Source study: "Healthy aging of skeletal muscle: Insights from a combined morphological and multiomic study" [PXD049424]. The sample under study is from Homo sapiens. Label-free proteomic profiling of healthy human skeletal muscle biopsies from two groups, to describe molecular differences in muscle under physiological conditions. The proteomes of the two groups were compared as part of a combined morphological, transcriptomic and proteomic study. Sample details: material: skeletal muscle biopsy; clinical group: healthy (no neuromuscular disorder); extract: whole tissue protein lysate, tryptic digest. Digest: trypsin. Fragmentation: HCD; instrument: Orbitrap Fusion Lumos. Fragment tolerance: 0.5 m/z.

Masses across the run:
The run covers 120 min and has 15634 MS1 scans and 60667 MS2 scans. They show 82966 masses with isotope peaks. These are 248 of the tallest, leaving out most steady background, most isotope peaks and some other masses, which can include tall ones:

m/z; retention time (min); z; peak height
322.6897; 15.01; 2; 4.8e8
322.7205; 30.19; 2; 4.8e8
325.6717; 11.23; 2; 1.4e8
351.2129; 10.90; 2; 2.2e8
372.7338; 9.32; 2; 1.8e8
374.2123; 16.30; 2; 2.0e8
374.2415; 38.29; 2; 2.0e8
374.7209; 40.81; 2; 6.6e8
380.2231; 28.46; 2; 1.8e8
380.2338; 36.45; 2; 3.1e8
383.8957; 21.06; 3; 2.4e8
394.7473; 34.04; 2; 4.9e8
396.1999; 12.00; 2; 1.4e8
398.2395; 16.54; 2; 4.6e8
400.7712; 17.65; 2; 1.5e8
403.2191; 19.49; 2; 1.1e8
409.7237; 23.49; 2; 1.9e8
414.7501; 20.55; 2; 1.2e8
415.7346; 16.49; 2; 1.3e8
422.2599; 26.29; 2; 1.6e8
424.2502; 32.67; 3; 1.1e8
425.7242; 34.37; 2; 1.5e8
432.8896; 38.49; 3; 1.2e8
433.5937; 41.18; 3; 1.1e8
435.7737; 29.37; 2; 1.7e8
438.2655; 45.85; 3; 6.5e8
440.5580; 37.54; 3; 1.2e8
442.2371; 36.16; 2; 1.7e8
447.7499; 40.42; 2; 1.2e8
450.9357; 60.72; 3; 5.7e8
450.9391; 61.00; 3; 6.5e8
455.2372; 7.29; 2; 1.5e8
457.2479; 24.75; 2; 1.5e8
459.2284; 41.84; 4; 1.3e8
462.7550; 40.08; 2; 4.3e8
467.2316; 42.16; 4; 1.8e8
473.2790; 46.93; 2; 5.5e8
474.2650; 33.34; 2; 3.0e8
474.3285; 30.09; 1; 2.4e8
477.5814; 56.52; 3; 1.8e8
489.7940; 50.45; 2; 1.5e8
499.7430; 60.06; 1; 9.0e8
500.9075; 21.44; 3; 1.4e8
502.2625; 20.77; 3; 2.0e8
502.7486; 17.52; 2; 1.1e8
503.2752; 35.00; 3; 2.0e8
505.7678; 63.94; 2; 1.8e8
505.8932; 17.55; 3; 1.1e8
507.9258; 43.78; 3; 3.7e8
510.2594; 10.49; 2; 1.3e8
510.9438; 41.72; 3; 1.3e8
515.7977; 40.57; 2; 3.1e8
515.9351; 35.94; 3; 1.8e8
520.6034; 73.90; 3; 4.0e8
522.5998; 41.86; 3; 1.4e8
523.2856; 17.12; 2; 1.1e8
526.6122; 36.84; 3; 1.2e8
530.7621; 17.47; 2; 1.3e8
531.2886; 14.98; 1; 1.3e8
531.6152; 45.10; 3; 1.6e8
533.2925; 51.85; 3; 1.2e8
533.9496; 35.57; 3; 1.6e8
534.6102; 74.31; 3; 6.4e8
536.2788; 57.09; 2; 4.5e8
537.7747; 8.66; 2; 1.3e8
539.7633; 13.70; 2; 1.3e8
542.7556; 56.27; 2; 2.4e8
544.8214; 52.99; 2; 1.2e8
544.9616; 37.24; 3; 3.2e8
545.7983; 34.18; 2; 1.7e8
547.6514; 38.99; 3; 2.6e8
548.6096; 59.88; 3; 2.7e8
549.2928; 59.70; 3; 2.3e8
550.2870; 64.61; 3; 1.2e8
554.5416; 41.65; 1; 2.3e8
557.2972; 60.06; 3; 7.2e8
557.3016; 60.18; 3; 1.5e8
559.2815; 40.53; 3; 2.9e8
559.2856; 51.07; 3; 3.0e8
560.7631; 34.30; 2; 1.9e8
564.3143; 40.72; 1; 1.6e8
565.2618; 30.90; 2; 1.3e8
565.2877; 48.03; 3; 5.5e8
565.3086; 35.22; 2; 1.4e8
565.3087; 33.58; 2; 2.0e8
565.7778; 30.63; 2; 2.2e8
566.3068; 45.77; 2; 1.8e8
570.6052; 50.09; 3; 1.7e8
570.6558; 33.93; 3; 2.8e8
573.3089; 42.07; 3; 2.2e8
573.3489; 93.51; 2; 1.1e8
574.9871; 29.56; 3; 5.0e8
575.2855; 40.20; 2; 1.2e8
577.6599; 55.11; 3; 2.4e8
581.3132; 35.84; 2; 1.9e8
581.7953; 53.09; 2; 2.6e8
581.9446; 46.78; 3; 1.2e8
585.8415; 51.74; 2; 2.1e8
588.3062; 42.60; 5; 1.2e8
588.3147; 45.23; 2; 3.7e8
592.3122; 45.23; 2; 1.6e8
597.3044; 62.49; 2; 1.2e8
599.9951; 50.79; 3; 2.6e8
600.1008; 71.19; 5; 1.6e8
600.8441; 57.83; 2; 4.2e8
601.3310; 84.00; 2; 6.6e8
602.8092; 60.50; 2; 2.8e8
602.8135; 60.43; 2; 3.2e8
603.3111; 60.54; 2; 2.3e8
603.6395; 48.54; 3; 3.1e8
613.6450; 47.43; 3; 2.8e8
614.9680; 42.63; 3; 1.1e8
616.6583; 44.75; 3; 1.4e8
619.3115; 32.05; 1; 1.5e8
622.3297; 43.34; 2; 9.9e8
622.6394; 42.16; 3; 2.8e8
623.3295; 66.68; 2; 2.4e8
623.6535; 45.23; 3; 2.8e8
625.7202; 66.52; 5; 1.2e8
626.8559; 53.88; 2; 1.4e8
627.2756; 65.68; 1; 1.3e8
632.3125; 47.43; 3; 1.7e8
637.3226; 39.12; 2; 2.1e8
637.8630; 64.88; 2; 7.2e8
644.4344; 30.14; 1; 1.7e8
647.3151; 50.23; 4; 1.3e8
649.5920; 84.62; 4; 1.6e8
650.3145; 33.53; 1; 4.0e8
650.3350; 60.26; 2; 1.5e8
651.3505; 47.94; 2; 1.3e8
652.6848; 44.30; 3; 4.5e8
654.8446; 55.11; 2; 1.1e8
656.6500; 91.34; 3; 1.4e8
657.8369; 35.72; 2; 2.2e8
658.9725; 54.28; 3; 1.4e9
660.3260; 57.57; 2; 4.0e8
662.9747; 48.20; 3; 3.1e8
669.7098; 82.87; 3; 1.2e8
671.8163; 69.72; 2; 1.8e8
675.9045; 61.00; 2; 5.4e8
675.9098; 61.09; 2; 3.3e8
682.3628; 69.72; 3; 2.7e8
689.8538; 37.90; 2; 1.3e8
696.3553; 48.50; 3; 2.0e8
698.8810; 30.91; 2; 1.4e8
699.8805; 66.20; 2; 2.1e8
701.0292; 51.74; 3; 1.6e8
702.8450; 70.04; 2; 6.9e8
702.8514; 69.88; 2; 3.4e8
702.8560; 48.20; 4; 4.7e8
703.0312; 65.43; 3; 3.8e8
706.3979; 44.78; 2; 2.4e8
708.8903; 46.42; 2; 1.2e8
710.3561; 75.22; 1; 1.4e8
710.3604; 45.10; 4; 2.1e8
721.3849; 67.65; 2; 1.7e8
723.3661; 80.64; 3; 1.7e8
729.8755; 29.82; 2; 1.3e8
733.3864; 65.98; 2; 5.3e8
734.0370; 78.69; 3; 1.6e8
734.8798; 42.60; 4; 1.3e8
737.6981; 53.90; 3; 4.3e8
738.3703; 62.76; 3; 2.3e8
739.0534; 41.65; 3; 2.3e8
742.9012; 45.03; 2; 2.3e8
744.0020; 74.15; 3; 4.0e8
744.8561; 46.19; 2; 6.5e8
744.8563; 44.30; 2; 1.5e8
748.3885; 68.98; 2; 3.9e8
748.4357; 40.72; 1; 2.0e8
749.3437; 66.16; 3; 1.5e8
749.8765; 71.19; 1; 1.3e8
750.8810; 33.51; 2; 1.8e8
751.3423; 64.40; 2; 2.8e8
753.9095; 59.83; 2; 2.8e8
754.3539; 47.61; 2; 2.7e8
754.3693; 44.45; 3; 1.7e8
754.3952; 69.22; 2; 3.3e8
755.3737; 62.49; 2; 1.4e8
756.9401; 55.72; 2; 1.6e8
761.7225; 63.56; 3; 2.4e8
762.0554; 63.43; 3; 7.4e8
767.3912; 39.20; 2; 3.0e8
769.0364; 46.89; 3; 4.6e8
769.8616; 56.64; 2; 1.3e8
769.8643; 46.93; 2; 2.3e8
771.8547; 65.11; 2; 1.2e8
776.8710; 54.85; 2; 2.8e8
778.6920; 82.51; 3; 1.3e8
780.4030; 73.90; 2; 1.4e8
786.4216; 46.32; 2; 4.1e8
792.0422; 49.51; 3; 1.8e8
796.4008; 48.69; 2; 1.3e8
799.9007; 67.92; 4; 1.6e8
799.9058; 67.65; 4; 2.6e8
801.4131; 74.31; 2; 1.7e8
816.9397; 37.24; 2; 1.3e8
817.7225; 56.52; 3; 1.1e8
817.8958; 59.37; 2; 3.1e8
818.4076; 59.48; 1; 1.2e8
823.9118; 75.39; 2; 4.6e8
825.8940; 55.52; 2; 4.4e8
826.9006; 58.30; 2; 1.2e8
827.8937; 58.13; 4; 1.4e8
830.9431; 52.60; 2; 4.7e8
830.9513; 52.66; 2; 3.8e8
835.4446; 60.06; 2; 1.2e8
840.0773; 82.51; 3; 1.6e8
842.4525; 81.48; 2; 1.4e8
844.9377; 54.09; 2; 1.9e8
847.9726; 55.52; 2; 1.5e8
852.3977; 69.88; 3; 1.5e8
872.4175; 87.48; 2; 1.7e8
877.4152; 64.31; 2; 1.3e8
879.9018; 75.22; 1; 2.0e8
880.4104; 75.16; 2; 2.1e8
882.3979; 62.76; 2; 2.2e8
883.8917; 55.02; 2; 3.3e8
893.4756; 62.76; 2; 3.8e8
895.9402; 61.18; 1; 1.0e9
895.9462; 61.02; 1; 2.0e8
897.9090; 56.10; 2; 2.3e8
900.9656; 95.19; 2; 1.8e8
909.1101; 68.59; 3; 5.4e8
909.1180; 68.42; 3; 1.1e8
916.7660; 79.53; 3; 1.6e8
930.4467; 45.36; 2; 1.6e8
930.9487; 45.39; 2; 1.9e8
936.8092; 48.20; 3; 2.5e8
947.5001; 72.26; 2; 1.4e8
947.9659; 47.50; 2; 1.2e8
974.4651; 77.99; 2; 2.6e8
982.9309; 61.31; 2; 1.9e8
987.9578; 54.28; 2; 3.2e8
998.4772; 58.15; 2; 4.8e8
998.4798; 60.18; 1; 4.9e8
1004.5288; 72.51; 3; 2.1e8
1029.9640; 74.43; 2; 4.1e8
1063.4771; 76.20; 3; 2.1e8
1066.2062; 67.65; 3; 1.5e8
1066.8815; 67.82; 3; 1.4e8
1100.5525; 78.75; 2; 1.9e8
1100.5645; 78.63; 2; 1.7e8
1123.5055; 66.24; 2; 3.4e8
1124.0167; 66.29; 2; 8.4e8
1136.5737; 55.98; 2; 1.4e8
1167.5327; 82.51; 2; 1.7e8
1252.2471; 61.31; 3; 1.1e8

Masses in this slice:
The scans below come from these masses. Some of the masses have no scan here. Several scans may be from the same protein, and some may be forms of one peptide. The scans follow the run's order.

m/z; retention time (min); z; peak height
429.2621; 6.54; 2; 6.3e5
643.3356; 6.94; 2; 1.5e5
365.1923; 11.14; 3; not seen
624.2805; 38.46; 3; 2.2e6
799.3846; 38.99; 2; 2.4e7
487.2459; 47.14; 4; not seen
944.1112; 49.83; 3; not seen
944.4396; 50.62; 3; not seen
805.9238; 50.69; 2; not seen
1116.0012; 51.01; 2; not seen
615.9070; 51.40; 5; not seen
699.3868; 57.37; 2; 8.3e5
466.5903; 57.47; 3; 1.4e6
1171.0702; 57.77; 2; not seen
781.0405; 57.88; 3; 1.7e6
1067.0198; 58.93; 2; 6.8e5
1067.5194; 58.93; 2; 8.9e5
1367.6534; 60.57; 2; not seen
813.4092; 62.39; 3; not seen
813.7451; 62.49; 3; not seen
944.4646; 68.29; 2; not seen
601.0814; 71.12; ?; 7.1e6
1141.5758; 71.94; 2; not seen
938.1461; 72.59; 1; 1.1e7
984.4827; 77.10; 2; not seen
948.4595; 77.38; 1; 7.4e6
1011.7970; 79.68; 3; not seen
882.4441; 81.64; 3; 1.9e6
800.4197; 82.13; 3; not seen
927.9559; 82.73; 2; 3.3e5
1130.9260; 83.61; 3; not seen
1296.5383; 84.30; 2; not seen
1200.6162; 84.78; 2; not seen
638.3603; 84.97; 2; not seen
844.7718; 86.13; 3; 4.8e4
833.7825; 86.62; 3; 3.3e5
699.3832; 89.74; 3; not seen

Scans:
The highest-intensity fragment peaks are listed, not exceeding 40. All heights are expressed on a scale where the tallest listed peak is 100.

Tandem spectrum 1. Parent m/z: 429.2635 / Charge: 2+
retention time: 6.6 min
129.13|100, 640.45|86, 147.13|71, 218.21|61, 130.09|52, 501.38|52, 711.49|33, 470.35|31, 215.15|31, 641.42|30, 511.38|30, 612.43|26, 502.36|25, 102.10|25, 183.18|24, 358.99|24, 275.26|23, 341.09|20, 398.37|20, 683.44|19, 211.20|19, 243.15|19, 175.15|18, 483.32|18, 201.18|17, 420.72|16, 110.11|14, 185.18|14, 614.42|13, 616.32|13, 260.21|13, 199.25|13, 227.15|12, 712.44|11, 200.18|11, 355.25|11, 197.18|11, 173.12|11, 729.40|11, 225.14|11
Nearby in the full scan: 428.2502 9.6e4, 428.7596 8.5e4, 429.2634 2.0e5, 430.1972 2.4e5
Peak annotations: y_1 +K 147.13; y_2 +A 218.21; y_5 +RLE 616.32; y_6 +L 729.40; b_3 +QLR 398.37; b_4 +L 511.38; b_5 +E 640.45; b_6 +A 711.49; y_1-18 129.13; y_2-17 201.18; b_2-17 225.14; a_5 612.43; a_6 683.44; b_5 M+1 641.42
Shortlist:
- QLRLEAK	high, 99%
Source protein: Ryanodine receptor 1 (RYR1, P21817) (or a close relative)

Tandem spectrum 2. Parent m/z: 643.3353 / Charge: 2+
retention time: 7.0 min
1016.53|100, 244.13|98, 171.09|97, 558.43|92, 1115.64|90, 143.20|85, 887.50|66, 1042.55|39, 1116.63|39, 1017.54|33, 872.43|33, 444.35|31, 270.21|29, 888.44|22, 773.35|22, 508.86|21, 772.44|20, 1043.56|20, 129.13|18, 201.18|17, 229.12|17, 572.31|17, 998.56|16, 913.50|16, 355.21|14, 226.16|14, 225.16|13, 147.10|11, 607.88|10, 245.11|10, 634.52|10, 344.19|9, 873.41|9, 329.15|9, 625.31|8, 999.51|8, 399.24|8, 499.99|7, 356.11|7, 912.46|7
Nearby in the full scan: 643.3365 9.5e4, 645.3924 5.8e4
Peak annotations: y_1 +K 147.10; y_2 +P 244.13; y_4 +AE 444.35; y_5 +K 572.31; y_7 +EA 772.44; y_8 +D 887.50; y_9 +E 1016.53; y_9^2 508.86; y_10 +V 1115.64; y_10^2 558.43; y_11^2 +V 607.88; b_2 +AV 171.09; b_3 +V 270.21; b_4 +E 399.24; b_9 913.50; b_10 +E 1042.55; y_1-18 129.13; y_2-18 226.16; y_3-18 355.21; y_9-18 998.56; y_9-18^2 499.99; b_6-18 625.31; a_2 143.20; prec-18^2 634.52; y_8 M+1 888.44; y_9 M+1 1017.54; b_10 M+1 1043.56; y_10 M+1 1116.63
Shortlist:
- AVVEDEAKAEPK	high, 99%
Source protein: Smoothelin-like protein 1 (SMTNL1, A8MU46)

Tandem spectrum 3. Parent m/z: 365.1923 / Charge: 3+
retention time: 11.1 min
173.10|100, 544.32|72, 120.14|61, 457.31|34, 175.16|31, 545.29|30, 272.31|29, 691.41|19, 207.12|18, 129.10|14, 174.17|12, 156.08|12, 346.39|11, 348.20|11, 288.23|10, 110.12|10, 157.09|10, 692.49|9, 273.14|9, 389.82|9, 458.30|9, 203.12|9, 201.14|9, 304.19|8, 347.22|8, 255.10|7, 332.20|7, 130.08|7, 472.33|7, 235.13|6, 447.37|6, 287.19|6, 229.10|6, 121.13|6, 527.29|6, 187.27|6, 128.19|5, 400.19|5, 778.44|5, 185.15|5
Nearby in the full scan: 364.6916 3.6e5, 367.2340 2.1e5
Peak annotations: y_1 +R 175.16; y_2 +P 272.31; y_3 +K 400.19; y_4 +G 457.31; y_4^2 229.10; y_5 +S 544.32; y_6 +F 691.41; y_6^2 346.39; y_7 +S 778.44; y_7^2 389.82; y_8^2 +D 447.37; b_2 +SL 201.14; y_2-17 255.10; y_5-17 527.29; a_2 173.10; a_3 288.23; immonium F 120.14; y_4 M+1 458.30; y_5 M+1 545.29; y_6 M+1 692.49
Shortlist:
- SLDSFSGKPR	high, 99%
Source protein: Ryanodine receptor 1 (RYR1, P21817)

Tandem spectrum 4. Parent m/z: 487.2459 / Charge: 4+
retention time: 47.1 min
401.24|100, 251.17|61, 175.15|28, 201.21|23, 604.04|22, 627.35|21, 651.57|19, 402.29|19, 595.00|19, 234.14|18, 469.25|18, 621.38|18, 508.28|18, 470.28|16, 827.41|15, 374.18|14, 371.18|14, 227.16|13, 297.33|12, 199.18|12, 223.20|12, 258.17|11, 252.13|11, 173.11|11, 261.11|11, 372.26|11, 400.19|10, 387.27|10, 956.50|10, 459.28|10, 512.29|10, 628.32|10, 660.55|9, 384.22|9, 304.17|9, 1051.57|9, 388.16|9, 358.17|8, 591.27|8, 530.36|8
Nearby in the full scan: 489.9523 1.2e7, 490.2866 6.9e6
Peak annotations: y_1 +R 175.15; y_2 +E 304.17; y_3 +P 401.24; y_3^2 201.21; y_4 +E 530.36; y_5 +P 627.35; y_7 +SL 827.41; b_2 +LH 251.17; b_4 +PC(+57.02) 508.28; b_5 +L 621.38; b_9^3 374.18; b_10^2 +S 604.04; b_11^2 +L 660.55; y_3-17 384.22; y_4-18 512.29; b_10-18^2 595.00; b_11-18^2 651.57; a_2 223.20; y_9^3 or y_6^2 371.18; y_3 M+1 402.29; y_5 M+1 628.32
Shortlist:
- LHPC(+57.02)LVDFHSLPEPER	high, 99%
Source protein: Ryanodine receptor 1 (RYR1, P21817)

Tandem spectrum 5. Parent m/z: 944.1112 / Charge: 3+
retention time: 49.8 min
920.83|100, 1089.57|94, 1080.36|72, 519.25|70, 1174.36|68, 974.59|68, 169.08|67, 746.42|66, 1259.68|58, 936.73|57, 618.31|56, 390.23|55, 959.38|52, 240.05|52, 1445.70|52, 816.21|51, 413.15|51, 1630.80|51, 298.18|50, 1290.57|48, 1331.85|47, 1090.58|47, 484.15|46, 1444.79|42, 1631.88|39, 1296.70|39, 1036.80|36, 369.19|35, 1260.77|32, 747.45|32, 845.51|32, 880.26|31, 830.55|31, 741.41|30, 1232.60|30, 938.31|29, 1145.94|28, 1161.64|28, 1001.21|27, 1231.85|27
Peak annotations: y_3 +SQR 390.23; y_4 +E 519.25; y_5 +V 618.31; y_6 +K 746.42; y_7 +V 845.51; y_8 +E 974.59; y_9 +D 1089.57; y_11 +GL 1259.68; y_13 +AN 1444.79; y_15 +GE 1630.80; y_15^2 816.21; y_16^2 +Q 880.26; y_17^2 +L 936.73; y_18^2 +E 1001.21; y_19^2 +A 1036.80; y_20^2 +S 1080.36; y_21^2 +M 1145.94; y_22^2 +G 1174.36; y_23^2 +D 1231.85; y_25^2 +AE 1331.85; y_26^3 +P 920.83; b_2 +AP 169.08; b_3 +A 240.05; b_4 +E 369.19; b_5 +D 484.15; b_10 959.38; prec-18^3 938.31; y_6 M+1 747.45; y_9 M+1 1090.58; y_11 M+1 1260.77; y_15 M+1 1631.88
Shortlist:
- APAEDGMSAELQGEANGLDEVKVESQR	high, 99%
Source protein: Smoothelin-like protein 1 (SMTNL1, A8MU46)

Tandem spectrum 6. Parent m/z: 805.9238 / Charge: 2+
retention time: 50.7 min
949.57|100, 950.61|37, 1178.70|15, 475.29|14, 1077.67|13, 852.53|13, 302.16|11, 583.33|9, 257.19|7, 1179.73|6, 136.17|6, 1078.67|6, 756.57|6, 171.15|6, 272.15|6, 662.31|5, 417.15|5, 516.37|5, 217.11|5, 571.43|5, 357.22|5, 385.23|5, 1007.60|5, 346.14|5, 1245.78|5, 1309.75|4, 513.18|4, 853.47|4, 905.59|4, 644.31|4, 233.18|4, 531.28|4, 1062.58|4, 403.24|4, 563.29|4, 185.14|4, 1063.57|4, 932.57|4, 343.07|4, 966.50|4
Peak annotations: y_2 +PR 272.15; y_3 +L 385.23; y_5 +PT 583.33; y_8 +PAT 852.53; y_9 +P 949.57; y_9^2 475.29; y_10 +Q 1077.67; y_11 +T 1178.70; y_12 +M 1309.75; y_14^2 +AM 756.57; b_2 +VA 171.15; b_3 +M 302.16; b_6 +MTQ 662.31; y_9-17 932.57; b_5-18 516.37; b_6-18 644.31; y_8 M+1 853.47; y_9 M+1 950.61; y_10 M+1 1078.67; y_11 M+1 1179.73
Shortlist:
- VAMMTQPPATPTLPR	high, 99%
Source protein: Ryanodine receptor 1 (RYR1, P21817)

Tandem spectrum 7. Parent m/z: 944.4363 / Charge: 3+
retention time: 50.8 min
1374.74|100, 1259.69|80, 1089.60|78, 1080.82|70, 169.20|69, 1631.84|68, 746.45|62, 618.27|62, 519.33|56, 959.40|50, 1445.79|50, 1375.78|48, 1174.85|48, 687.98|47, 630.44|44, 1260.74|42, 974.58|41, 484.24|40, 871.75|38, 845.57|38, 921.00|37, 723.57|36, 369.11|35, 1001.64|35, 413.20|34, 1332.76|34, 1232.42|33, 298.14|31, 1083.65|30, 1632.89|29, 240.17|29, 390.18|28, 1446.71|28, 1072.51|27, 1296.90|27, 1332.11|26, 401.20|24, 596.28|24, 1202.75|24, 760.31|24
Compared with scan 5, this peptide measures about 0.98 Da heavier. Shared peaks include that scan's y_7, y_8, y_9, y_11, y_18^2, y_20^2, y_22^2 and y_25^2.
Peak annotations: y_3 +SQR 390.18; y_4 +E 519.33; y_5 +V 618.27; y_6 +K 746.45; y_7 +V 845.57; y_8 +E 974.58; y_9 +D 1089.60; y_10 +L 1202.75; y_11 +G 1259.69; y_11^2 630.44; y_12 +N(+0.98) 1374.74; y_12^2 687.98; y_13 +A 1445.79; y_13^2 723.57; y_15 +GE 1631.84; y_18^2 +ELQ 1001.64; y_20^2 +SA 1080.82; y_22^2 +GM 1174.85; y_23^2 +D 1232.42; y_24^2 +E 1296.90; y_25^2 +A 1332.11; b_2 +AP 169.20; b_3 +A 240.17; b_4 +E 369.11; b_5 +D 484.24; b_10 959.40; b_11 +L 1072.51; b_18^2 or y_16-18^2 871.75; y_11 M+1 1260.74; y_12 M+1 1375.78; y_13 M+1 1446.71; y_15 M+1 1632.89
Shortlist:
- APAEDGMSAELQGEAN(+0.98)GLDEVKVESQR	high, 98%
Source protein: Smoothelin-like protein 1 (SMTNL1, A8MU46)

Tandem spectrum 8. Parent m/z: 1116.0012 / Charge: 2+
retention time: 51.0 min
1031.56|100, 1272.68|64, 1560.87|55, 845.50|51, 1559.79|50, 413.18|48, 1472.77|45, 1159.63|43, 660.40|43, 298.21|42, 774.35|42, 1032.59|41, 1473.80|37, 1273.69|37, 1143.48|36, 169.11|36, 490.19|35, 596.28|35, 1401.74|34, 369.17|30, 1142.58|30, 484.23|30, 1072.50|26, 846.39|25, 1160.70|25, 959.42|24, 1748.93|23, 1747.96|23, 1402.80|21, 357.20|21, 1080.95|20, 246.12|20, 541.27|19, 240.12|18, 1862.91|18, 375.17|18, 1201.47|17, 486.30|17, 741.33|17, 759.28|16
Against scan 5, the neutral mass is about 599.32 Da lighter. Shared peaks include scan 5's b_2, b_3, b_4, b_5 and b_10. Moved by the same mass: scan 5's y_7 to 246.12 (y_2 here), y_8 to 375.17 (y_3 here), y_9 to 490.19 (y_4 here), y_11 to 660.40 (y_6 here), y_13 to 845.50 (y_8 here).
Peak annotations: y_2 +VK 246.12; y_3 +E 375.17; y_4 +D 490.19; y_6 +GL 660.40; y_7 +N 774.35; y_8 +A 845.50; y_10 +GE 1031.56; y_11 +Q 1159.63; y_12 +L 1272.68; y_13 +E 1401.74; y_14 +A 1472.77; y_15 +S 1559.79; y_17 +GM 1747.96; y_18 +D 1862.91; y_21^2 +PAE 1080.95; b_2 +AP 169.11; b_3 +A 240.12; b_4 +E 369.17; b_5 +D 484.23; b_6 +G 541.27; b_8 +MS 759.28; b_10 +AE 959.42; b_11 +L 1072.50; y_3-18 357.20; y_11-17 1142.58; b_8-18 741.33; y_8 M+1 846.39; y_10 M+1 1032.59; y_11 M+1 1160.70; y_12 M+1 1273.69; y_13 M+1 1402.80; y_14 M+1 1473.80; y_15 M+1 1560.87; y_17 M+1 1748.93
Shortlist:
- APAEDGMSAELQGEANGLDEVK	fairly high, 90%
Source protein: Smoothelin-like protein 1 (SMTNL1, A8MU46)

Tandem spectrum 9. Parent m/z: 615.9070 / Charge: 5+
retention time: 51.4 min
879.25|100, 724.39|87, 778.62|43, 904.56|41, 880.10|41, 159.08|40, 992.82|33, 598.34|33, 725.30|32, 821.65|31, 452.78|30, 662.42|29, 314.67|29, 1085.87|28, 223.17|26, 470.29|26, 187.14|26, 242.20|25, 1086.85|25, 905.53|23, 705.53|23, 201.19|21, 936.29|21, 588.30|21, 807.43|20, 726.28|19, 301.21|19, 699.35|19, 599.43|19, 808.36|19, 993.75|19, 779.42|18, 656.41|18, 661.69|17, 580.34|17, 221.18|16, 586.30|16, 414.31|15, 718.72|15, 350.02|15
Peak annotations: y_6 807.43; y_7 +P 904.56; y_7^2 452.78; y_13^2 821.65; y_14^2 +D 879.25; y_16^2 +NI 992.82; y_16^3 662.42; y_18^2 +GE 1085.87; y_18^3 724.39; y_19^3 +Y 778.62; b_2 +IQ 242.20; b_4 +NN 470.29; b_5 +W 656.41; immonium W 159.08; y_7 M+1 905.53
Shortlist:
- IQNNWSYGENIDEELKTHPMLRPYK	fairly high, 90%
Source protein: Ryanodine receptor 1 (RYR1, P21817)

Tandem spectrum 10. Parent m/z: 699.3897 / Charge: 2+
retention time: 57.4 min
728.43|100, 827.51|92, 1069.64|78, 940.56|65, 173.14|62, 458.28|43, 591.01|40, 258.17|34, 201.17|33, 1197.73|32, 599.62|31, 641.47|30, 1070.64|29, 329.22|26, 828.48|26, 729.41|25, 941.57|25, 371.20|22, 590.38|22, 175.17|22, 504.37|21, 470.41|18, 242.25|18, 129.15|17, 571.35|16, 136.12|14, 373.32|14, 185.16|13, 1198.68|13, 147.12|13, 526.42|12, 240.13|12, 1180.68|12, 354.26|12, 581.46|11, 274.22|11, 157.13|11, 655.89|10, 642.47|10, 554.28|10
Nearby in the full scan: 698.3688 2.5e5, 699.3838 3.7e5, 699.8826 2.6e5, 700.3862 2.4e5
Peak annotations: y_1 +R 175.17; y_2 +V 274.22; y_3 +V 373.32; y_4 +M 504.37; y_5 +H 641.47; y_6 +S 728.43; y_7 +V 827.51; y_8 +L 940.56; y_9 +E 1069.64; y_10 +Q 1197.73; y_10^2 599.62; y_11^2 +L 655.89; b_2 +SL 201.17; b_3 +Q 329.22; b_4 +E 458.28; b_5 +L 571.35; y_1-18 157.13; y_9-18^2 526.42; y_10-17 1180.68; y_10-18^2 590.38; b_5-17 554.28; a_2 173.14; y_5 M+1 642.47; y_6 M+1 729.41; y_7 M+1 828.48; y_8 M+1 941.57; y_9 M+1 1070.64; y_10 M+1 1198.68
Shortlist:
- SLQELVSHMVVR	fairly high, 90%
Source protein: Ryanodine receptor 1 (RYR1, P21817)

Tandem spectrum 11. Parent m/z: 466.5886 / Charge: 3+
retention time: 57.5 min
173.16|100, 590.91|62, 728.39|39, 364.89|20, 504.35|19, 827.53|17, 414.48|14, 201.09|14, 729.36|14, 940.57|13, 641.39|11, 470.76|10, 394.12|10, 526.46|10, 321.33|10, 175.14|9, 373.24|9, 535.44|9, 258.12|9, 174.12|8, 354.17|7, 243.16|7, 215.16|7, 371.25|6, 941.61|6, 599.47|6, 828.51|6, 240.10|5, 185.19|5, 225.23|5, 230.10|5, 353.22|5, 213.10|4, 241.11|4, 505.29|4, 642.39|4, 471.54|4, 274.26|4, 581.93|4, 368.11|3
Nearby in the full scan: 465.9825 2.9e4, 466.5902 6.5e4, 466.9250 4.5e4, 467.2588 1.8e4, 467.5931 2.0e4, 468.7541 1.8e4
The same neutral mass as scan 10, in a different charge state and at about the same time. The peaks in common include that scan's y_2, y_3, y_4, y_5, y_6, y_7, y_8 and y_10^2.
Peak annotations: y_1 +R 175.14; y_2 +V 274.26; y_3 +V 373.24; y_4 +M 504.35; y_5 +H 641.39; y_5^2 321.33; y_6 +S 728.39; y_6^2 364.89; y_7 +V 827.53; y_7^2 414.48; y_8 +L 940.57; y_8^2 470.76; y_9^2 +E 535.44; y_10^2 +Q 599.47; b_2 +SL 201.09; y_9-18^2 526.46; a_2 173.16; y_4 M+1 505.29; y_5 M+1 642.39; y_6 M+1 729.36; y_7 M+1 828.51; y_8 M+1 941.61
Shortlist:
- SLQELVSHMVVR	high, 99%
Source protein: Ryanodine receptor 1 (RYR1, P21817)

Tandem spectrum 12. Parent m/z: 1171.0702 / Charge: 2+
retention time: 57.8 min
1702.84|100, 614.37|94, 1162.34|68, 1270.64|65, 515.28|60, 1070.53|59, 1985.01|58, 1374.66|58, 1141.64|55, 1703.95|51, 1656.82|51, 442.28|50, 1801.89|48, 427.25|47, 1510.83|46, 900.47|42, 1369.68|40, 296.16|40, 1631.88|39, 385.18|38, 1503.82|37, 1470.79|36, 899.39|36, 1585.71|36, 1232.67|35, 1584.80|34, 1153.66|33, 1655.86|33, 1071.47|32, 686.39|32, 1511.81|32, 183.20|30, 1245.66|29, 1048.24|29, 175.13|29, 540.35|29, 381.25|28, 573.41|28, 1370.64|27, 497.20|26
Peak annotations: y_1 +R 175.13; y_11 1070.53; y_12 +A 1141.64; y_13 +E 1270.64; y_14 +V 1369.68; y_15 +T 1470.79; y_16 +N 1584.80; y_17 +A 1655.86; b_4 442.28; b_5 +M 573.41; b_6 +L 686.39; b_3-17 296.16; prec-18^2 1162.34; y_11 M+1 1071.47; y_14 M+1 1370.64; y_16 M+1 1585.71
Shortlist:
- ALQEMLANTVEAGVESSQGGGHR	fairly high, 90%
Source protein: Ryanodine receptor 1 (RYR1, P21817)

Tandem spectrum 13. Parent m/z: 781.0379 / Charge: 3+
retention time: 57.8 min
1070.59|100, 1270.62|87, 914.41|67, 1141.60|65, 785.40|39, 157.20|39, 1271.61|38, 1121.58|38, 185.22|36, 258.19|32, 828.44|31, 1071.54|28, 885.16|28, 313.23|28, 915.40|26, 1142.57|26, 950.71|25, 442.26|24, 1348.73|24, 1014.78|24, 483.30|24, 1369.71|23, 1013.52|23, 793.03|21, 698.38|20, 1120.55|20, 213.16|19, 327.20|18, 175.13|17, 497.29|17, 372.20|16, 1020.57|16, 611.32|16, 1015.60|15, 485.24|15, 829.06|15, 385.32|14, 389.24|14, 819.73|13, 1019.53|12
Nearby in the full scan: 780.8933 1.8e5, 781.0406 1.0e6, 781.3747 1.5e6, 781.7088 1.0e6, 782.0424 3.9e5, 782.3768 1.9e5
The same neutral mass as scan 12, in a different charge state and at about the same time. The peaks in common include that scan's b_4, y_1, y_11, y_12, y_13 and y_14.
Peak annotations: y_1 +R 175.13; y_5 483.30; y_6 +Q 611.32; y_7 +S 698.38; y_8 +S 785.40; y_9 +E 914.41; y_10 +V 1013.52; y_11 +G 1070.59; y_12 +A 1141.60; y_13 +E 1270.62; y_14 +V 1369.71; y_16^2 +NT 793.03; y_17^2 +A 828.44; y_18^2 +L 885.16; y_19^2 +M 950.71; b_2 +AL 185.22; b_3 +Q 313.23; b_4 +E 442.26; a_2 or y_1-18 157.20; y_9 M+1 915.40; y_12 M+1 1142.57; y_13 M+1 1271.61
Shortlist:
- ALQEMLANTVEAGVESSQGGGHR	fairly high, 90%
Source protein: Ryanodine receptor 1 (RYR1, P21817)

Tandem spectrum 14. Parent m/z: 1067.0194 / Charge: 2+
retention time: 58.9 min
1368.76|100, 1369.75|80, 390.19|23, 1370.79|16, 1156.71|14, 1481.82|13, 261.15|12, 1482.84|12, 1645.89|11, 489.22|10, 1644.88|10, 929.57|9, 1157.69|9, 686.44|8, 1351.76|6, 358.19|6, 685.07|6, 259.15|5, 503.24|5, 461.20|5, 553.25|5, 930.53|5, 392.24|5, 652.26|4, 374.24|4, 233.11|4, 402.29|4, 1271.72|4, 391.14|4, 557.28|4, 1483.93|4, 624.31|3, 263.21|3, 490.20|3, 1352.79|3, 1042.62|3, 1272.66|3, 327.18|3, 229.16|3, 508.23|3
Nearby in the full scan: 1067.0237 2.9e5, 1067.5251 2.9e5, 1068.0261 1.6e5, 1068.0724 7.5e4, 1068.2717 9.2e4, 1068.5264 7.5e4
Peak annotations: y_3 +QVR 402.29; y_6 +GQV 686.44; y_8 +NE 929.57; y_9 +I 1042.62; y_10 +N 1156.71; y_11 +D 1271.72; y_12 +P 1368.76; y_12^2 685.07; y_13 +L 1481.82; y_14 +Y 1644.88; b_2 +ME 261.15; b_3 +E 390.19; b_4 +V 489.22; b_5 +Y 652.26; y_12-17 1351.76; a_2 233.11; a_4 461.20; a_5 624.31; b_3 M+1 391.14; b_4 M+1 490.20; y_8 M+1 930.53; y_10 M+1 1157.69; y_11 M+1 1272.66; y_12-17 M+1 1352.79; y_12 M+1 1369.75; y_13 M+1 1482.84; y_14 M+1 1645.89
Shortlist:
- MEEVYLPDNINEGQVQVR	high, 99%
Source protein: Prostaglandin reductase 2 (PTGR2, Q8N8N7)

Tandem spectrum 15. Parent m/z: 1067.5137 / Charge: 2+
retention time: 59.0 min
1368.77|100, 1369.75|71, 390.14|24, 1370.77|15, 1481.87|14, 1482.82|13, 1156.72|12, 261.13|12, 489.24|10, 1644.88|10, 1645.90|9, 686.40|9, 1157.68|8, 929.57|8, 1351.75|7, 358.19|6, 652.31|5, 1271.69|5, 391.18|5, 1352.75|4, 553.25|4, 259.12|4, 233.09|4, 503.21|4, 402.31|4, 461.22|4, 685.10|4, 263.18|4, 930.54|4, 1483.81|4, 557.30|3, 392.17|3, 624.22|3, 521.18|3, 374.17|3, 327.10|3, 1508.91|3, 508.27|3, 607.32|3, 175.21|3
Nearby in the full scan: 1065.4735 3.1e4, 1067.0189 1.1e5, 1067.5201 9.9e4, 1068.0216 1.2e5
Peak annotations: y_1 +R 175.21; y_3 +QV 402.31; y_6 +GQV 686.40; y_8 +NE 929.57; y_10 +NI 1156.72; y_11 +D 1271.69; y_12 +P 1368.77; y_12^2 685.10; y_13 +L 1481.87; y_14 +Y 1644.88; b_2 +ME 261.13; b_3 +E 390.14; b_4 +V 489.24; b_5 +Y 652.31; y_12-17 1351.75; a_2 233.09; a_4 461.22; a_5 624.22; b_3 M+1 391.18; y_8 M+1 930.54; y_10 M+1 1157.68; y_12-17 M+1 1352.75; y_12 M+1 1369.75; y_13 M+1 1482.82; y_14 M+1 1645.90
Shortlist:
- MEEVYLPDNINEGQVQVR selected as M+1	low, 45%
- MEEVYLPDN(+0.98)INEGQVQVR	very low, 25%
- MEEVYLPDNIN(+0.98)EGQVQVR	very low, 10%
Source protein: Prostaglandin reductase 2 (PTGR2, Q8N8N7), if the peptide is right

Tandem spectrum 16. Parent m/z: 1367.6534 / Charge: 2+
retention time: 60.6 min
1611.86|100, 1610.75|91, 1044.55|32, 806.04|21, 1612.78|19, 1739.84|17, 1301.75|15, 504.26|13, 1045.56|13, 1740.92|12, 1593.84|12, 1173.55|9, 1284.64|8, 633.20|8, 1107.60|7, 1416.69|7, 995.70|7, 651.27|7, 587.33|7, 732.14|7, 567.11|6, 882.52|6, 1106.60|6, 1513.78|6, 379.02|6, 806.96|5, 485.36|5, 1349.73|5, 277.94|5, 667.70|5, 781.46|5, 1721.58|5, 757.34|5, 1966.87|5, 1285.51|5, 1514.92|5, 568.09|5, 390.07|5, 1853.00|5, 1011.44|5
Peak annotations: y_4 504.26; y_5 +E 633.20; y_9 1044.55; y_10 +E 1173.55; y_13 +PDQ 1513.78; y_13^2 757.34; y_14 +P 1610.75; y_14^2 806.04; y_15 +E 1739.84; y_16 +I 1853.00; y_17 +N 1966.87; b_8 882.52; b_9 +I 995.70; y_11-17 1284.64; y_14-17 1593.84; b_6-18 587.33; b_10-18 1106.60; b_10-17 1107.60; y_11 or b_12-17 1301.75; y_9 M+1 1045.56; y_11-17 M+1 1285.51; y_13 M+1 1514.92; y_14 M+1 1611.86; y_15 M+1 1740.92
Shortlist:
- TLLGYGYNIEPPDQEPSQVENQSR	high, 99%
Source protein: Ryanodine receptor 1 (RYR1, P21817)

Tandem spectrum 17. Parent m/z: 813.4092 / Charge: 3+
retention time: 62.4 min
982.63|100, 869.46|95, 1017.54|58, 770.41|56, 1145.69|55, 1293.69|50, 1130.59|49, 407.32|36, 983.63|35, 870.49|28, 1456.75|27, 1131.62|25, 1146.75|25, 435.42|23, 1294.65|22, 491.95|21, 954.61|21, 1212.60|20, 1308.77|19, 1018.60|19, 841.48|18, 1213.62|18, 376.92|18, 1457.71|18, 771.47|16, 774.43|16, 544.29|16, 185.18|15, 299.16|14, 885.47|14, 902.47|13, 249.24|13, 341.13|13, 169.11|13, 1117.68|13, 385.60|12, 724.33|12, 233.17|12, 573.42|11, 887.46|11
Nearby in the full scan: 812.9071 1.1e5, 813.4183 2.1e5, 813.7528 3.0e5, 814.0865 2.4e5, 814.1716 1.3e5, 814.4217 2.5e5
Peak annotations: y_3 +PYK 407.32; y_4 +H 544.29; y_6 +TE 774.43; y_7 +Q 902.47; y_8 +D 1017.54; y_9 +L 1130.59; y_10 +Y 1293.69; y_11 +Y 1456.75; b_7 770.41; b_8 +V 869.46; b_8^2 435.42; b_9 +L 982.63; b_9^2 491.95; b_10 +Y 1145.69; b_10^2 573.42; b_11 +Y 1308.77; y_7-17 885.47; a_8 841.48; a_9 or y_16-18^2 954.61; b_7 M+1 771.47; b_9 M+1 983.63; y_8 M+1 1018.60; y_9 M+1 1131.62; y_10 M+1 1294.65; y_11 M+1 1457.71
Shortlist:
- RVQEVSAVLYYLDQTEHPYK	fairly high, 90%
Source protein: Ryanodine receptor 1 (RYR1, P21817)

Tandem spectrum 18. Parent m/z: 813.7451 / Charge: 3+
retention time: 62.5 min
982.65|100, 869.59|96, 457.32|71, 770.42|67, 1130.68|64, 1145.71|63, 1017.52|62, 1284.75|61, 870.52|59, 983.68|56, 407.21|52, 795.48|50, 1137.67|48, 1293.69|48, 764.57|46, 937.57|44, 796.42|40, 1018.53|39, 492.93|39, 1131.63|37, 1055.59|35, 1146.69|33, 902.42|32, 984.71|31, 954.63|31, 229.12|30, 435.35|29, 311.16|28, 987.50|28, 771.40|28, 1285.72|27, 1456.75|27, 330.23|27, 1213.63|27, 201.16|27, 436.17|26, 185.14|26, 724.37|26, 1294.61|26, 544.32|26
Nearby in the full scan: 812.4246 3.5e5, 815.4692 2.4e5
Peak annotations: y_3 +PYK 407.21; y_4 +H 544.32; y_7 +QTE 902.42; y_8 +D 1017.52; y_9 +L 1130.68; y_10 +Y 1293.69; y_11 +Y 1456.75; b_7 770.42; b_8 +V 869.59; b_8^2 435.35; b_9 +L 982.65; b_10 +Y 1145.71; b_19-18^2 1137.67; a_9 or y_16-18^2 954.63; b_7 M+1 771.40; b_9 M+1 983.68; y_8 M+1 1018.53; y_9 M+1 1131.63; y_10 M+1 1294.61
Shortlist:
- RVQEVSAVLYYLDQTEHPYK selected as M+1	medium, 80%
Source protein: Ryanodine receptor 1 (RYR1, P21817), if the peptide is right

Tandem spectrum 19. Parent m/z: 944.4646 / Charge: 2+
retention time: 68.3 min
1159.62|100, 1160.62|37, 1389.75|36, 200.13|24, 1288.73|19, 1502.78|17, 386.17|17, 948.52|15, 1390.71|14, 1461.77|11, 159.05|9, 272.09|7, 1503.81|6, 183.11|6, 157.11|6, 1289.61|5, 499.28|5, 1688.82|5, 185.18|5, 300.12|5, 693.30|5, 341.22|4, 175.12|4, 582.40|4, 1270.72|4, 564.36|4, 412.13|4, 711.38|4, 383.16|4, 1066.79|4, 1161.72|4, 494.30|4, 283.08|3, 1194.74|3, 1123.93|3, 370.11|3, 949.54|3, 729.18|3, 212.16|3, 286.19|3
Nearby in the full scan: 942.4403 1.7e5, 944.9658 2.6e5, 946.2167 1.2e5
Peak annotations: y_1 +R 175.12; y_4 +ELF 564.36; y_5 +E 693.30; y_8 +PSA 948.52; y_10 +PN 1159.62; y_11 +E 1288.73; y_12 +T 1389.75; y_13 +L 1502.78; y_14 +W 1688.82; b_2 +AQ 200.13; b_3 +W 386.17; b_4 +L 499.28; y_1-18 157.11; y_11-18 1270.72; b_2-17 183.11; b_5-18 582.40; b_6-18 711.38; immonium W 159.05; y_8 M+1 949.54; y_10 M+1 1160.62; y_11 M+1 1289.61; y_12 M+1 1390.71; y_13 M+1 1503.81
Shortlist:
- AQWLTEPNPSAEELFR	high, 99%
Source protein: Ryanodine receptor 1 (RYR1, P21817)

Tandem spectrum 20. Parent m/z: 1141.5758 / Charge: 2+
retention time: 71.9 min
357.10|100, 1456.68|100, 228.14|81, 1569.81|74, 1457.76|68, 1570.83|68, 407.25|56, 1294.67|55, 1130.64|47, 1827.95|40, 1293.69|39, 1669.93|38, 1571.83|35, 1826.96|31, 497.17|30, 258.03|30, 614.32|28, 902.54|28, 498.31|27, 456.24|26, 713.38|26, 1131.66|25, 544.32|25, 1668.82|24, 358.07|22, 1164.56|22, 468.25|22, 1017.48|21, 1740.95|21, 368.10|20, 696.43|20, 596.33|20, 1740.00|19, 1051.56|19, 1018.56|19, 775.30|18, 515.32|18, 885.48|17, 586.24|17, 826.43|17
Compared with scan 17, the neutral mass is about 156.07 Da lighter. Shared peaks include that scan's y_3, y_4, y_7, y_8, y_9, y_10 and y_11. Shifted by that mass: scan 17's b_7 to 614.32 (b_6 here), b_8 to 713.38 (b_7 here), b_9 to 826.43 (b_8 here).
Peak annotations: y_3 +PYK 407.25; y_4 +H 544.32; y_7 +QTE 902.54; y_8 +D 1017.48; y_9 +L 1130.64; y_10 +Y 1293.69; y_11 +Y 1456.68; y_12 +L 1569.81; y_13 +V 1668.82; y_14 +A 1740.00; y_15 +S 1826.96; b_2 +VQ 228.14; b_3 +E 357.10; b_4 +V 456.24; b_6 +SA 614.32; b_7 +V 713.38; b_8 +L 826.43; y_7-17 885.48; b_6-18 596.33; b_7-17 696.43; a_5 515.32; a_6 586.24; b_3 M+1 358.07; y_9 M+1 1131.66; y_11 M+1 1457.76; y_12 M+1 1570.83; y_14 M+1 1740.95; y_15 M+1 1827.95
Shortlist:
- VQEVSAVLYYLDQTEHPYK	high, 99%
Source protein: Ryanodine receptor 1 (RYR1, P21817)

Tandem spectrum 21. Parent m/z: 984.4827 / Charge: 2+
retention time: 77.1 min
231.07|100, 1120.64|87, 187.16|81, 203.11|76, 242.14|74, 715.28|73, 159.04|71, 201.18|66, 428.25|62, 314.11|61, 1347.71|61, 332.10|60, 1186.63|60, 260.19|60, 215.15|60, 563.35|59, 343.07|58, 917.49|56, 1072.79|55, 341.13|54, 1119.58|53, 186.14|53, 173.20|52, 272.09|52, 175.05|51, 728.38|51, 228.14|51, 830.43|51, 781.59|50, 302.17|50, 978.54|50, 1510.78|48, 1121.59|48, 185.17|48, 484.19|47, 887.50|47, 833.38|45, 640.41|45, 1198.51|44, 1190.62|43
Peak annotations: y_1 +R 175.05; y_9 1120.64; y_11 +NI 1347.71; y_12 +Y 1510.78; b_3 +AAE 272.09; y_5-18 640.41; b_7-18 830.43; immonium W 159.04; y_9 M+1 1121.59
Shortlist:
- AAEWYNIDFSLQNQLR	medium, 80%
Source protein: Protein flightless-1 homolog (FLII, Q13045), if the peptide is right

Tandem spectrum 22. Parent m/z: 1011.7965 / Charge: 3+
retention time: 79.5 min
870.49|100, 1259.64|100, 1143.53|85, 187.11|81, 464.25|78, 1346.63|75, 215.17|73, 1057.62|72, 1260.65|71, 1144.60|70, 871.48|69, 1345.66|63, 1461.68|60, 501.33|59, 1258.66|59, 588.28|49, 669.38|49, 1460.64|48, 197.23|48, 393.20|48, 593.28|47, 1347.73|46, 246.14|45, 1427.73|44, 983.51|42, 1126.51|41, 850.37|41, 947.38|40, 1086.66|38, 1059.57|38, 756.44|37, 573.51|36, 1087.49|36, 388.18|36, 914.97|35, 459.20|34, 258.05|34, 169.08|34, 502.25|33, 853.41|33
Peak annotations: none
Shortlist: no reliable match

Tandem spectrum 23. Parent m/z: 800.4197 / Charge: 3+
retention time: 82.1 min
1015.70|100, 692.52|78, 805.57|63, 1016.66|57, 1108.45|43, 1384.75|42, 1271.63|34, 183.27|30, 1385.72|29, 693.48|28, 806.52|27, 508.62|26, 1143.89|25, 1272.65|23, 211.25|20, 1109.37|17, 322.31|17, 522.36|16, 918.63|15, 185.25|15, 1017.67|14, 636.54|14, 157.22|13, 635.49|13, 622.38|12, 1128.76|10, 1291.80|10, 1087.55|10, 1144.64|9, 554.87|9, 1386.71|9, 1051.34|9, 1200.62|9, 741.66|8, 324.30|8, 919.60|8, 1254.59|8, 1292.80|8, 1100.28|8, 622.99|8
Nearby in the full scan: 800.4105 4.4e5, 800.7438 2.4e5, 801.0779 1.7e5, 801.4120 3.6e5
Peak annotations: y_2 +FR 322.31; y_4 +AE 522.36; y_5 +L 635.49; y_6 +G 692.52; y_7 +L 805.57; y_8 +I 918.63; y_9 +P 1015.70; y_9^2 508.62; y_10 +L 1128.76; y_11 +Y 1291.80; y_18^2 1051.34; y_19^2 +N 1108.45; y_20^2 +A 1143.89; b_2 +IA 185.25; b_10^2 554.87; b_11 +Y 1271.63; b_11^2 636.54; b_12 +L 1384.75; b_13^2 +P 741.66; b_11-17 1254.59; a_2 or y_1-18 157.22; y_6 M+1 693.48; y_7 M+1 806.52; y_8 M+1 919.60; y_9 M+1 1016.66; b_11 M+1 1272.65; y_11 M+1 1292.80; b_12 M+1 1385.72
Shortlist:
- IANDNSLNHEYLPILGLAEFR	high, 99%
Source protein: Aspartate aminotransferase, cytoplasmic (GOT1, P17174)

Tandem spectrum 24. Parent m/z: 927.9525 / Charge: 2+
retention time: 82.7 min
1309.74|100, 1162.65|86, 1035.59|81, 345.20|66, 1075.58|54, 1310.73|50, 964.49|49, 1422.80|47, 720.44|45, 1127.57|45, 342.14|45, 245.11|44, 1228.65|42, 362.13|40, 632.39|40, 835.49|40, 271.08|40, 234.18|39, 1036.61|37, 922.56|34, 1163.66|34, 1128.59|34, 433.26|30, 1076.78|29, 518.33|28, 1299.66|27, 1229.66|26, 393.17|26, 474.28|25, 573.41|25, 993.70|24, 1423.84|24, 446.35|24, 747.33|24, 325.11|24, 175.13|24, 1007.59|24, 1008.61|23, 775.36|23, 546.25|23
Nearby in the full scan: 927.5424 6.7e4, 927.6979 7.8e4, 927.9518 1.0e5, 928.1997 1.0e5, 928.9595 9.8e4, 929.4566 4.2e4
Peak annotations: y_2 +SK 234.18; y_4 +LV 446.35; y_5 +W 632.39; y_9 1075.58; y_10 +S 1162.65; y_11 +F 1309.74; y_12 +L 1422.80; b_3 +SNC(+57.02) 362.13; b_4 +A 433.26; b_5 +L 546.25; b_3-17 345.20; a_5 518.33; y_6 or y_13^2 747.33; y_9 M+1 1076.78; y_10 M+1 1163.66; y_11 M+1 1310.73; y_12 M+1 1423.84
Shortlist:
- SNC(+57.02)ALFSTNLDWLVSK	high, 99%
Source protein: Ryanodine receptor 1 (RYR1, P21817)

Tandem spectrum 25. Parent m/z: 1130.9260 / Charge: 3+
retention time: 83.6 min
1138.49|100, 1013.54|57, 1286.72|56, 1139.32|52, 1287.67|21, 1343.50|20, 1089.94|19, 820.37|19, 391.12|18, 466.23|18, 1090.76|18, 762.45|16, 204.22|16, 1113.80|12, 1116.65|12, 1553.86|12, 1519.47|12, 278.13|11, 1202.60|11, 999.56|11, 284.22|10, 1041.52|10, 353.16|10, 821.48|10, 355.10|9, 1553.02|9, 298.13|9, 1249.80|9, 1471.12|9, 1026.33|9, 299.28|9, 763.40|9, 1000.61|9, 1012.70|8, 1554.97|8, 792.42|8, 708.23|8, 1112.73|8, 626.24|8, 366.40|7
Peak annotations: y_9 999.56; y_10 +L 1112.73; y_11 +H 1249.80; y_19^2 1041.52; y_20^2 +P 1089.94; y_21^2 +P 1138.49; y_23^2 +GA 1202.60; b_3 +GPE 284.22; b_4 +A 355.10; b_9 820.37; b_13 1116.65; a_9 792.42; b_9 M+1 821.48; y_9 M+1 1000.61
Shortlist:
- GPEAPPSALPAGAPPPC(+57.02)TAVTSDHLNSLLGNILR	fairly high, 90%
Source protein: Ryanodine receptor 1 (RYR1, P21817)

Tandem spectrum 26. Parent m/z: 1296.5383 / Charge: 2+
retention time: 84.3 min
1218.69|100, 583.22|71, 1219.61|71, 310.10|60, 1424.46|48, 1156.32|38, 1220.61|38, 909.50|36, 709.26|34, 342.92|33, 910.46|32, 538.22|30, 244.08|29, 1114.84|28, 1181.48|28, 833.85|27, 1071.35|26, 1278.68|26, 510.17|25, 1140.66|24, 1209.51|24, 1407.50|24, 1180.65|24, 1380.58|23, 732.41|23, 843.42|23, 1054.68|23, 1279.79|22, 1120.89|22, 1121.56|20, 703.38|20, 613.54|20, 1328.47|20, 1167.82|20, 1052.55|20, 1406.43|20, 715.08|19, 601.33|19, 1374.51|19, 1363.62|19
Peak annotations: none
Shortlist: no reliable match

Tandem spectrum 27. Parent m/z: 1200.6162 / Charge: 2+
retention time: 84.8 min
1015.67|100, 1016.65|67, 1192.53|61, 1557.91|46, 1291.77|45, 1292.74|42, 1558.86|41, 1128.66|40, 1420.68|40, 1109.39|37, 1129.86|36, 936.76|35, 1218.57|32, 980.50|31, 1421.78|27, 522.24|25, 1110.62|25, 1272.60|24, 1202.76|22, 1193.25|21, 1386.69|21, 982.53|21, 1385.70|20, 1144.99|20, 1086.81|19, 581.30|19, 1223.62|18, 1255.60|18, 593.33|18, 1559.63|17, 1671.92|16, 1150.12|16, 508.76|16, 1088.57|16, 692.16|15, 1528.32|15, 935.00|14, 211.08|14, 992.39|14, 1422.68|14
Against scan 23, the neutral mass is about 0.98 Da heavier. Shared peaks include that scan's y_4, y_9, y_10 and y_11.
Peak annotations: y_4 522.24; y_9 1015.67; y_10 +L 1128.66; y_11 +Y 1291.77; y_12 +E 1420.68; y_13 +H 1557.91; y_14 +N 1671.92; y_16^2 +SL 936.76; b_9 980.50; b_10 +E 1109.39; b_11 +Y 1272.60; b_12 +L 1385.70; b_11-17 1255.60; prec-17^2 1192.53; y_9 M+1 1016.65; y_10 M+1 1129.86; y_11 M+1 1292.74; b_12 M+1 1386.69; y_12 M+1 1421.78; y_13 M+1 1558.86
Shortlist:
- IANDN(+0.98)SLNHEYLPILGLAEFR	low, 55%
- IAN(+0.98)DNSLNHEYLPILGLAEFR	very low, 30%
The fragments leave the site open.
Source protein: Aspartate aminotransferase, cytoplasmic (GOT1, P17174), if the peptide is right

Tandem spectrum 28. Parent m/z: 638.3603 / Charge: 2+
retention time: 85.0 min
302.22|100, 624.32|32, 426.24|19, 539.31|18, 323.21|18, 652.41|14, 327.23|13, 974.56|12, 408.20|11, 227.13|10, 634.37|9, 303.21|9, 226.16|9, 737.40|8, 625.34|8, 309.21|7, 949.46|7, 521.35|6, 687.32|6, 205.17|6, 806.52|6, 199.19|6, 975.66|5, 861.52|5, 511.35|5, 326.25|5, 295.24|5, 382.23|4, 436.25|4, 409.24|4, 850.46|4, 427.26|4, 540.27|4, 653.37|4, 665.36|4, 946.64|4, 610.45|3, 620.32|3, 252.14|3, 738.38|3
Peak annotations: y_1 +W 205.17; y_2 +P 302.22; y_6 624.32; y_7 +L 737.40; y_8 +I 850.46; b_2 +PQ 226.16; b_3 +T 327.23; b_4 +V 426.24; b_5 +I 539.31; b_6 +L 652.41; b_8 +PG 806.52; b_10 +PA 974.56; b_3-18 309.21; b_4-18 408.20; b_5-18 521.35; b_6-18 634.37; a_5 511.35; a_10 946.64; b_4 M+1 427.26; b_5 M+1 540.27; y_6 M+1 625.34; b_6 M+1 653.37; y_7 M+1 738.38; b_10 M+1 975.66
Shortlist:
- PQTVILPGPAPW	high, 99%
Source protein: PDZ and LIM domain protein 3 (PDLIM3, Q53GG5)

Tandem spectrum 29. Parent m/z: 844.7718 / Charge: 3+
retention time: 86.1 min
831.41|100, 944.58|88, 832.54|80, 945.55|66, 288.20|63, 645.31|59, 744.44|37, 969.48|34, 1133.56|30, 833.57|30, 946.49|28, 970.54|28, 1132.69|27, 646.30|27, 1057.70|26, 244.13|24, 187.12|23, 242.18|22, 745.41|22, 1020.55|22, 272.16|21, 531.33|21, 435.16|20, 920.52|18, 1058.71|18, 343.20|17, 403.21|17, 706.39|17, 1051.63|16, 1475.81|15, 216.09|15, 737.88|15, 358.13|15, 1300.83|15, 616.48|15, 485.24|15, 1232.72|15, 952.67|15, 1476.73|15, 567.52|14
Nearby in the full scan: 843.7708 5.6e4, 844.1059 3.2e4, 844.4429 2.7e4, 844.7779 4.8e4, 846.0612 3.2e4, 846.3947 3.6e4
Peak annotations: y_2 +LR 288.20; y_3 +D 403.21; y_5 +GA 531.33; y_6 +N 645.31; y_7 +V 744.44; y_8 +S 831.41; y_9 +L 944.58; y_10 +I 1057.70; y_13 +GDA 1300.83; b_3 +GLA 242.18; b_10 969.48; b_10^2 485.24; b_11 +Y 1132.69; b_12^2 +V 616.48; b_15^2 +GDA 737.88; b_21-18^2 1020.55; y_6 M+1 646.30; y_7 M+1 745.41; y_9 M+1 945.55; y_10 M+1 1058.71
Shortlist:
- GLAADQTQALYVGDAILSVNGADLR selected as M+1	low, 40%
- GLAADQTQ(+0.98)ALYVGDAILSVNGADLR	very low, 20%
- GLAADQ(+0.98)TQALYVGDAILSVNGADLR	very low, 20%
Source protein: Beta-1-syntrophin (SNTB1, Q13884), if the peptide is right

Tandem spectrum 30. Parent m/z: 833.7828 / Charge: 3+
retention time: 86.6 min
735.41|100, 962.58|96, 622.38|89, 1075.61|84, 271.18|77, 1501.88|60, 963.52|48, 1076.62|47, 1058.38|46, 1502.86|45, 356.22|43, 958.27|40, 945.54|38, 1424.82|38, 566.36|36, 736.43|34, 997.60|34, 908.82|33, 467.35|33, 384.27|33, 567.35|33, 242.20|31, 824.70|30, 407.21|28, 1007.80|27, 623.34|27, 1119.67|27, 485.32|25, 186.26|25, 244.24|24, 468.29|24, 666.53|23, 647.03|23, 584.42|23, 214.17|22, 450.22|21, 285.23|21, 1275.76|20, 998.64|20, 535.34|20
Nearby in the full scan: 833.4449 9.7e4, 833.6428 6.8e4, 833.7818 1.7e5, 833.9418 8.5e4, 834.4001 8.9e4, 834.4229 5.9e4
Peak annotations: y_3 +MEK 407.21; y_4 +Q 535.34; y_5 +S 622.38; y_6 +L 735.41; y_8 +Q(+0.98)V 963.52; y_9 +L 1076.62; y_16^2 908.82; y_17^2 +V 958.27; y_18^2 +V 1007.80; y_19^2 +T 1058.38; b_3 +VGN 271.18; b_4 +L 384.27; b_5 +T 485.32; b_6 +V 584.42; b_10 997.60; y_8-18 945.54; b_5-18 467.35; b_6-18 566.36; b_13-18^2 647.03; b_16-18^2 824.70; a_4 356.22; y_18-18^3 or b_7-17 666.53; y_5 M+1 623.34; y_6 M+1 736.43; b_10 M+1 998.64
Shortlist:
- VGNLTVVGKEPESILQ(+0.98)VLSQMEK	very low, 25%
- VGNLTVVGKEPESILQVLSQMEK selected as M+1	very low, 20%
Deamidation and a 13C precursor both add about 1 Da.
Source protein: Aspartate aminotransferase, cytoplasmic (GOT1, P17174), if the peptide is right

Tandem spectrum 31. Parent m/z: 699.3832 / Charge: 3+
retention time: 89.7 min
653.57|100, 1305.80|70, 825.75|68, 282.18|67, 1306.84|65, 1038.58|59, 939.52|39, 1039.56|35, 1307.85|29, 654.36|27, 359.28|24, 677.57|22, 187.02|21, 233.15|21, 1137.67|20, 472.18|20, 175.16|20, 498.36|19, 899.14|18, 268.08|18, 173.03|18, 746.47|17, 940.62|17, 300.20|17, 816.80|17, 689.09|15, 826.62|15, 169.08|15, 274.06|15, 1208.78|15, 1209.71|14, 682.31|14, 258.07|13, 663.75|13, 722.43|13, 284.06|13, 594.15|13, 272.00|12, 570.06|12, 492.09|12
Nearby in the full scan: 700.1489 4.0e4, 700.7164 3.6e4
Peak annotations: y_1 +R 175.16; y_3 +LA 359.28; y_4 +I 472.18; y_6 +LH 722.43; y_8 +NC 939.52; y_9 +V 1038.58; y_10 +V 1137.67; y_11 +A 1208.78; y_12 +P 1305.80; y_12^2 653.57; y_13^2 +A 689.09; y_14^2 +D 746.47; y_16^2 +GT 825.75; y_17^2 +F 899.14; b_2 +VS 187.02; b_3 +L 300.20; b_2-18 169.08; b_3-18 282.18; y_8 M+1 940.62; y_9 M+1 1039.56; y_11 M+1 1209.71; y_12 M+1 1306.84
Shortlist:
- VSLFGTDAPAVVNCLHILAR	high, 99%
Source protein: Ryanodine receptor 1 (RYR1, P21817)

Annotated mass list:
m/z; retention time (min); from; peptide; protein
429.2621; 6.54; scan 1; QLRLEAK; RYR1 (or a close relative)
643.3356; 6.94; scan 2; AVVEDEAKAEPK; SMTNL1
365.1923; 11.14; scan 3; SLDSFSGKPR; RYR1
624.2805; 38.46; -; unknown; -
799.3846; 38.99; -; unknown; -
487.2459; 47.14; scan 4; LHPC(+57.02)LVDFHSLPEPER; RYR1
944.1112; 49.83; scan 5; APAEDGMSAELQGEANGLDEVKVESQR; SMTNL1
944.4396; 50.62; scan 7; APAEDGMSAELQGEAN(+0.98)GLDEVKVESQR; SMTNL1
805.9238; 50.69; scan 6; VAMMTQPPATPTLPR; RYR1
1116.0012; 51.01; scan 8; APAEDGMSAELQGEANGLDEVK; SMTNL1
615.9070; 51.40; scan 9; IQNNWSYGENIDEELKTHPMLRPYK; RYR1
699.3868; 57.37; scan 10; SLQELVSHMVVR; RYR1
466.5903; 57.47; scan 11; SLQELVSHMVVR; RYR1
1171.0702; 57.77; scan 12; ALQEMLANTVEAGVESSQGGGHR; RYR1
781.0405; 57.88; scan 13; ALQEMLANTVEAGVESSQGGGHR; RYR1
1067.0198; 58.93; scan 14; MEEVYLPDNINEGQVQVR; PTGR2
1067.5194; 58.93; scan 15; MEEVYLPDNINEGQVQVR selected as M+1 (only a guess); PTGR2, if the peptide is right
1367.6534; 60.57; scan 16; TLLGYGYNIEPPDQEPSQVENQSR; RYR1
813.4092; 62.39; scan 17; RVQEVSAVLYYLDQTEHPYK; RYR1
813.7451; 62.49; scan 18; RVQEVSAVLYYLDQTEHPYK selected as M+1 (uncertain); RYR1, if the peptide is right
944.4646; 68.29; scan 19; AQWLTEPNPSAEELFR; RYR1
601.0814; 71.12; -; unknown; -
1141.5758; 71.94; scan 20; VQEVSAVLYYLDQTEHPYK; RYR1
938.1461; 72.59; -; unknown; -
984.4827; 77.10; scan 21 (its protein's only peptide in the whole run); AAEWYNIDFSLQNQLR (uncertain); FLII, if the peptide is right (rests on one peptide)
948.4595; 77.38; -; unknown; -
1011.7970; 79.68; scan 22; unknown; -
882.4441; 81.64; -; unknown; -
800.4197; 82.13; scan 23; IANDNSLNHEYLPILGLAEFR; GOT1
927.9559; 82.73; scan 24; SNC(+57.02)ALFSTNLDWLVSK; RYR1
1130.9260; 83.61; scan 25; GPEAPPSALPAGAPPPC(+57.02)TAVTSDHLNSLLGNILR; RYR1
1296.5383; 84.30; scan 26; unknown; -
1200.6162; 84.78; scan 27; IANDN(+0.98)SLNHEYLPILGLAEFR (uncertain); GOT1, if the peptide is right
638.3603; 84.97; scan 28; PQTVILPGPAPW; PDLIM3
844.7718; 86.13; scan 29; GLAADQTQALYVGDAILSVNGADLR selected as M+1 (only a guess); SNTB1, if the peptide is right
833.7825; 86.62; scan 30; VGNLTVVGKEPESILQ(+0.98)VLSQMEK (only a guess); GOT1, if the peptide is right
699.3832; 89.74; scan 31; VSLFGTDAPAVVNCLHILAR; RYR1

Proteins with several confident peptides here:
- Scans 1, 3, 4, 6, 9, 10, 11, 12, 13, 16, 17, 19, 20, 24, 25 and 31: 14 peptides of Ryanodine receptor 1 (RYR1, P21817). These scans cover residues 76-98, 416-425, 534-549, 902-917, 1044-1067, 1395-1409, 2093-2104, 2771-2795, 3054-3073, 3288-3321, 3378-3384, 3421-3436 and 3595-3614 of its 5038 residues. 1 of the peptides could also come from a close relative. Scan 18 may belong here too.
- Scans 2, 5, 7 and 8: 3 peptides of Smoothelin-like protein 1 (SMTNL1, A8MU46). These scans cover residues 56-82 and 205-216 of its 494 residues.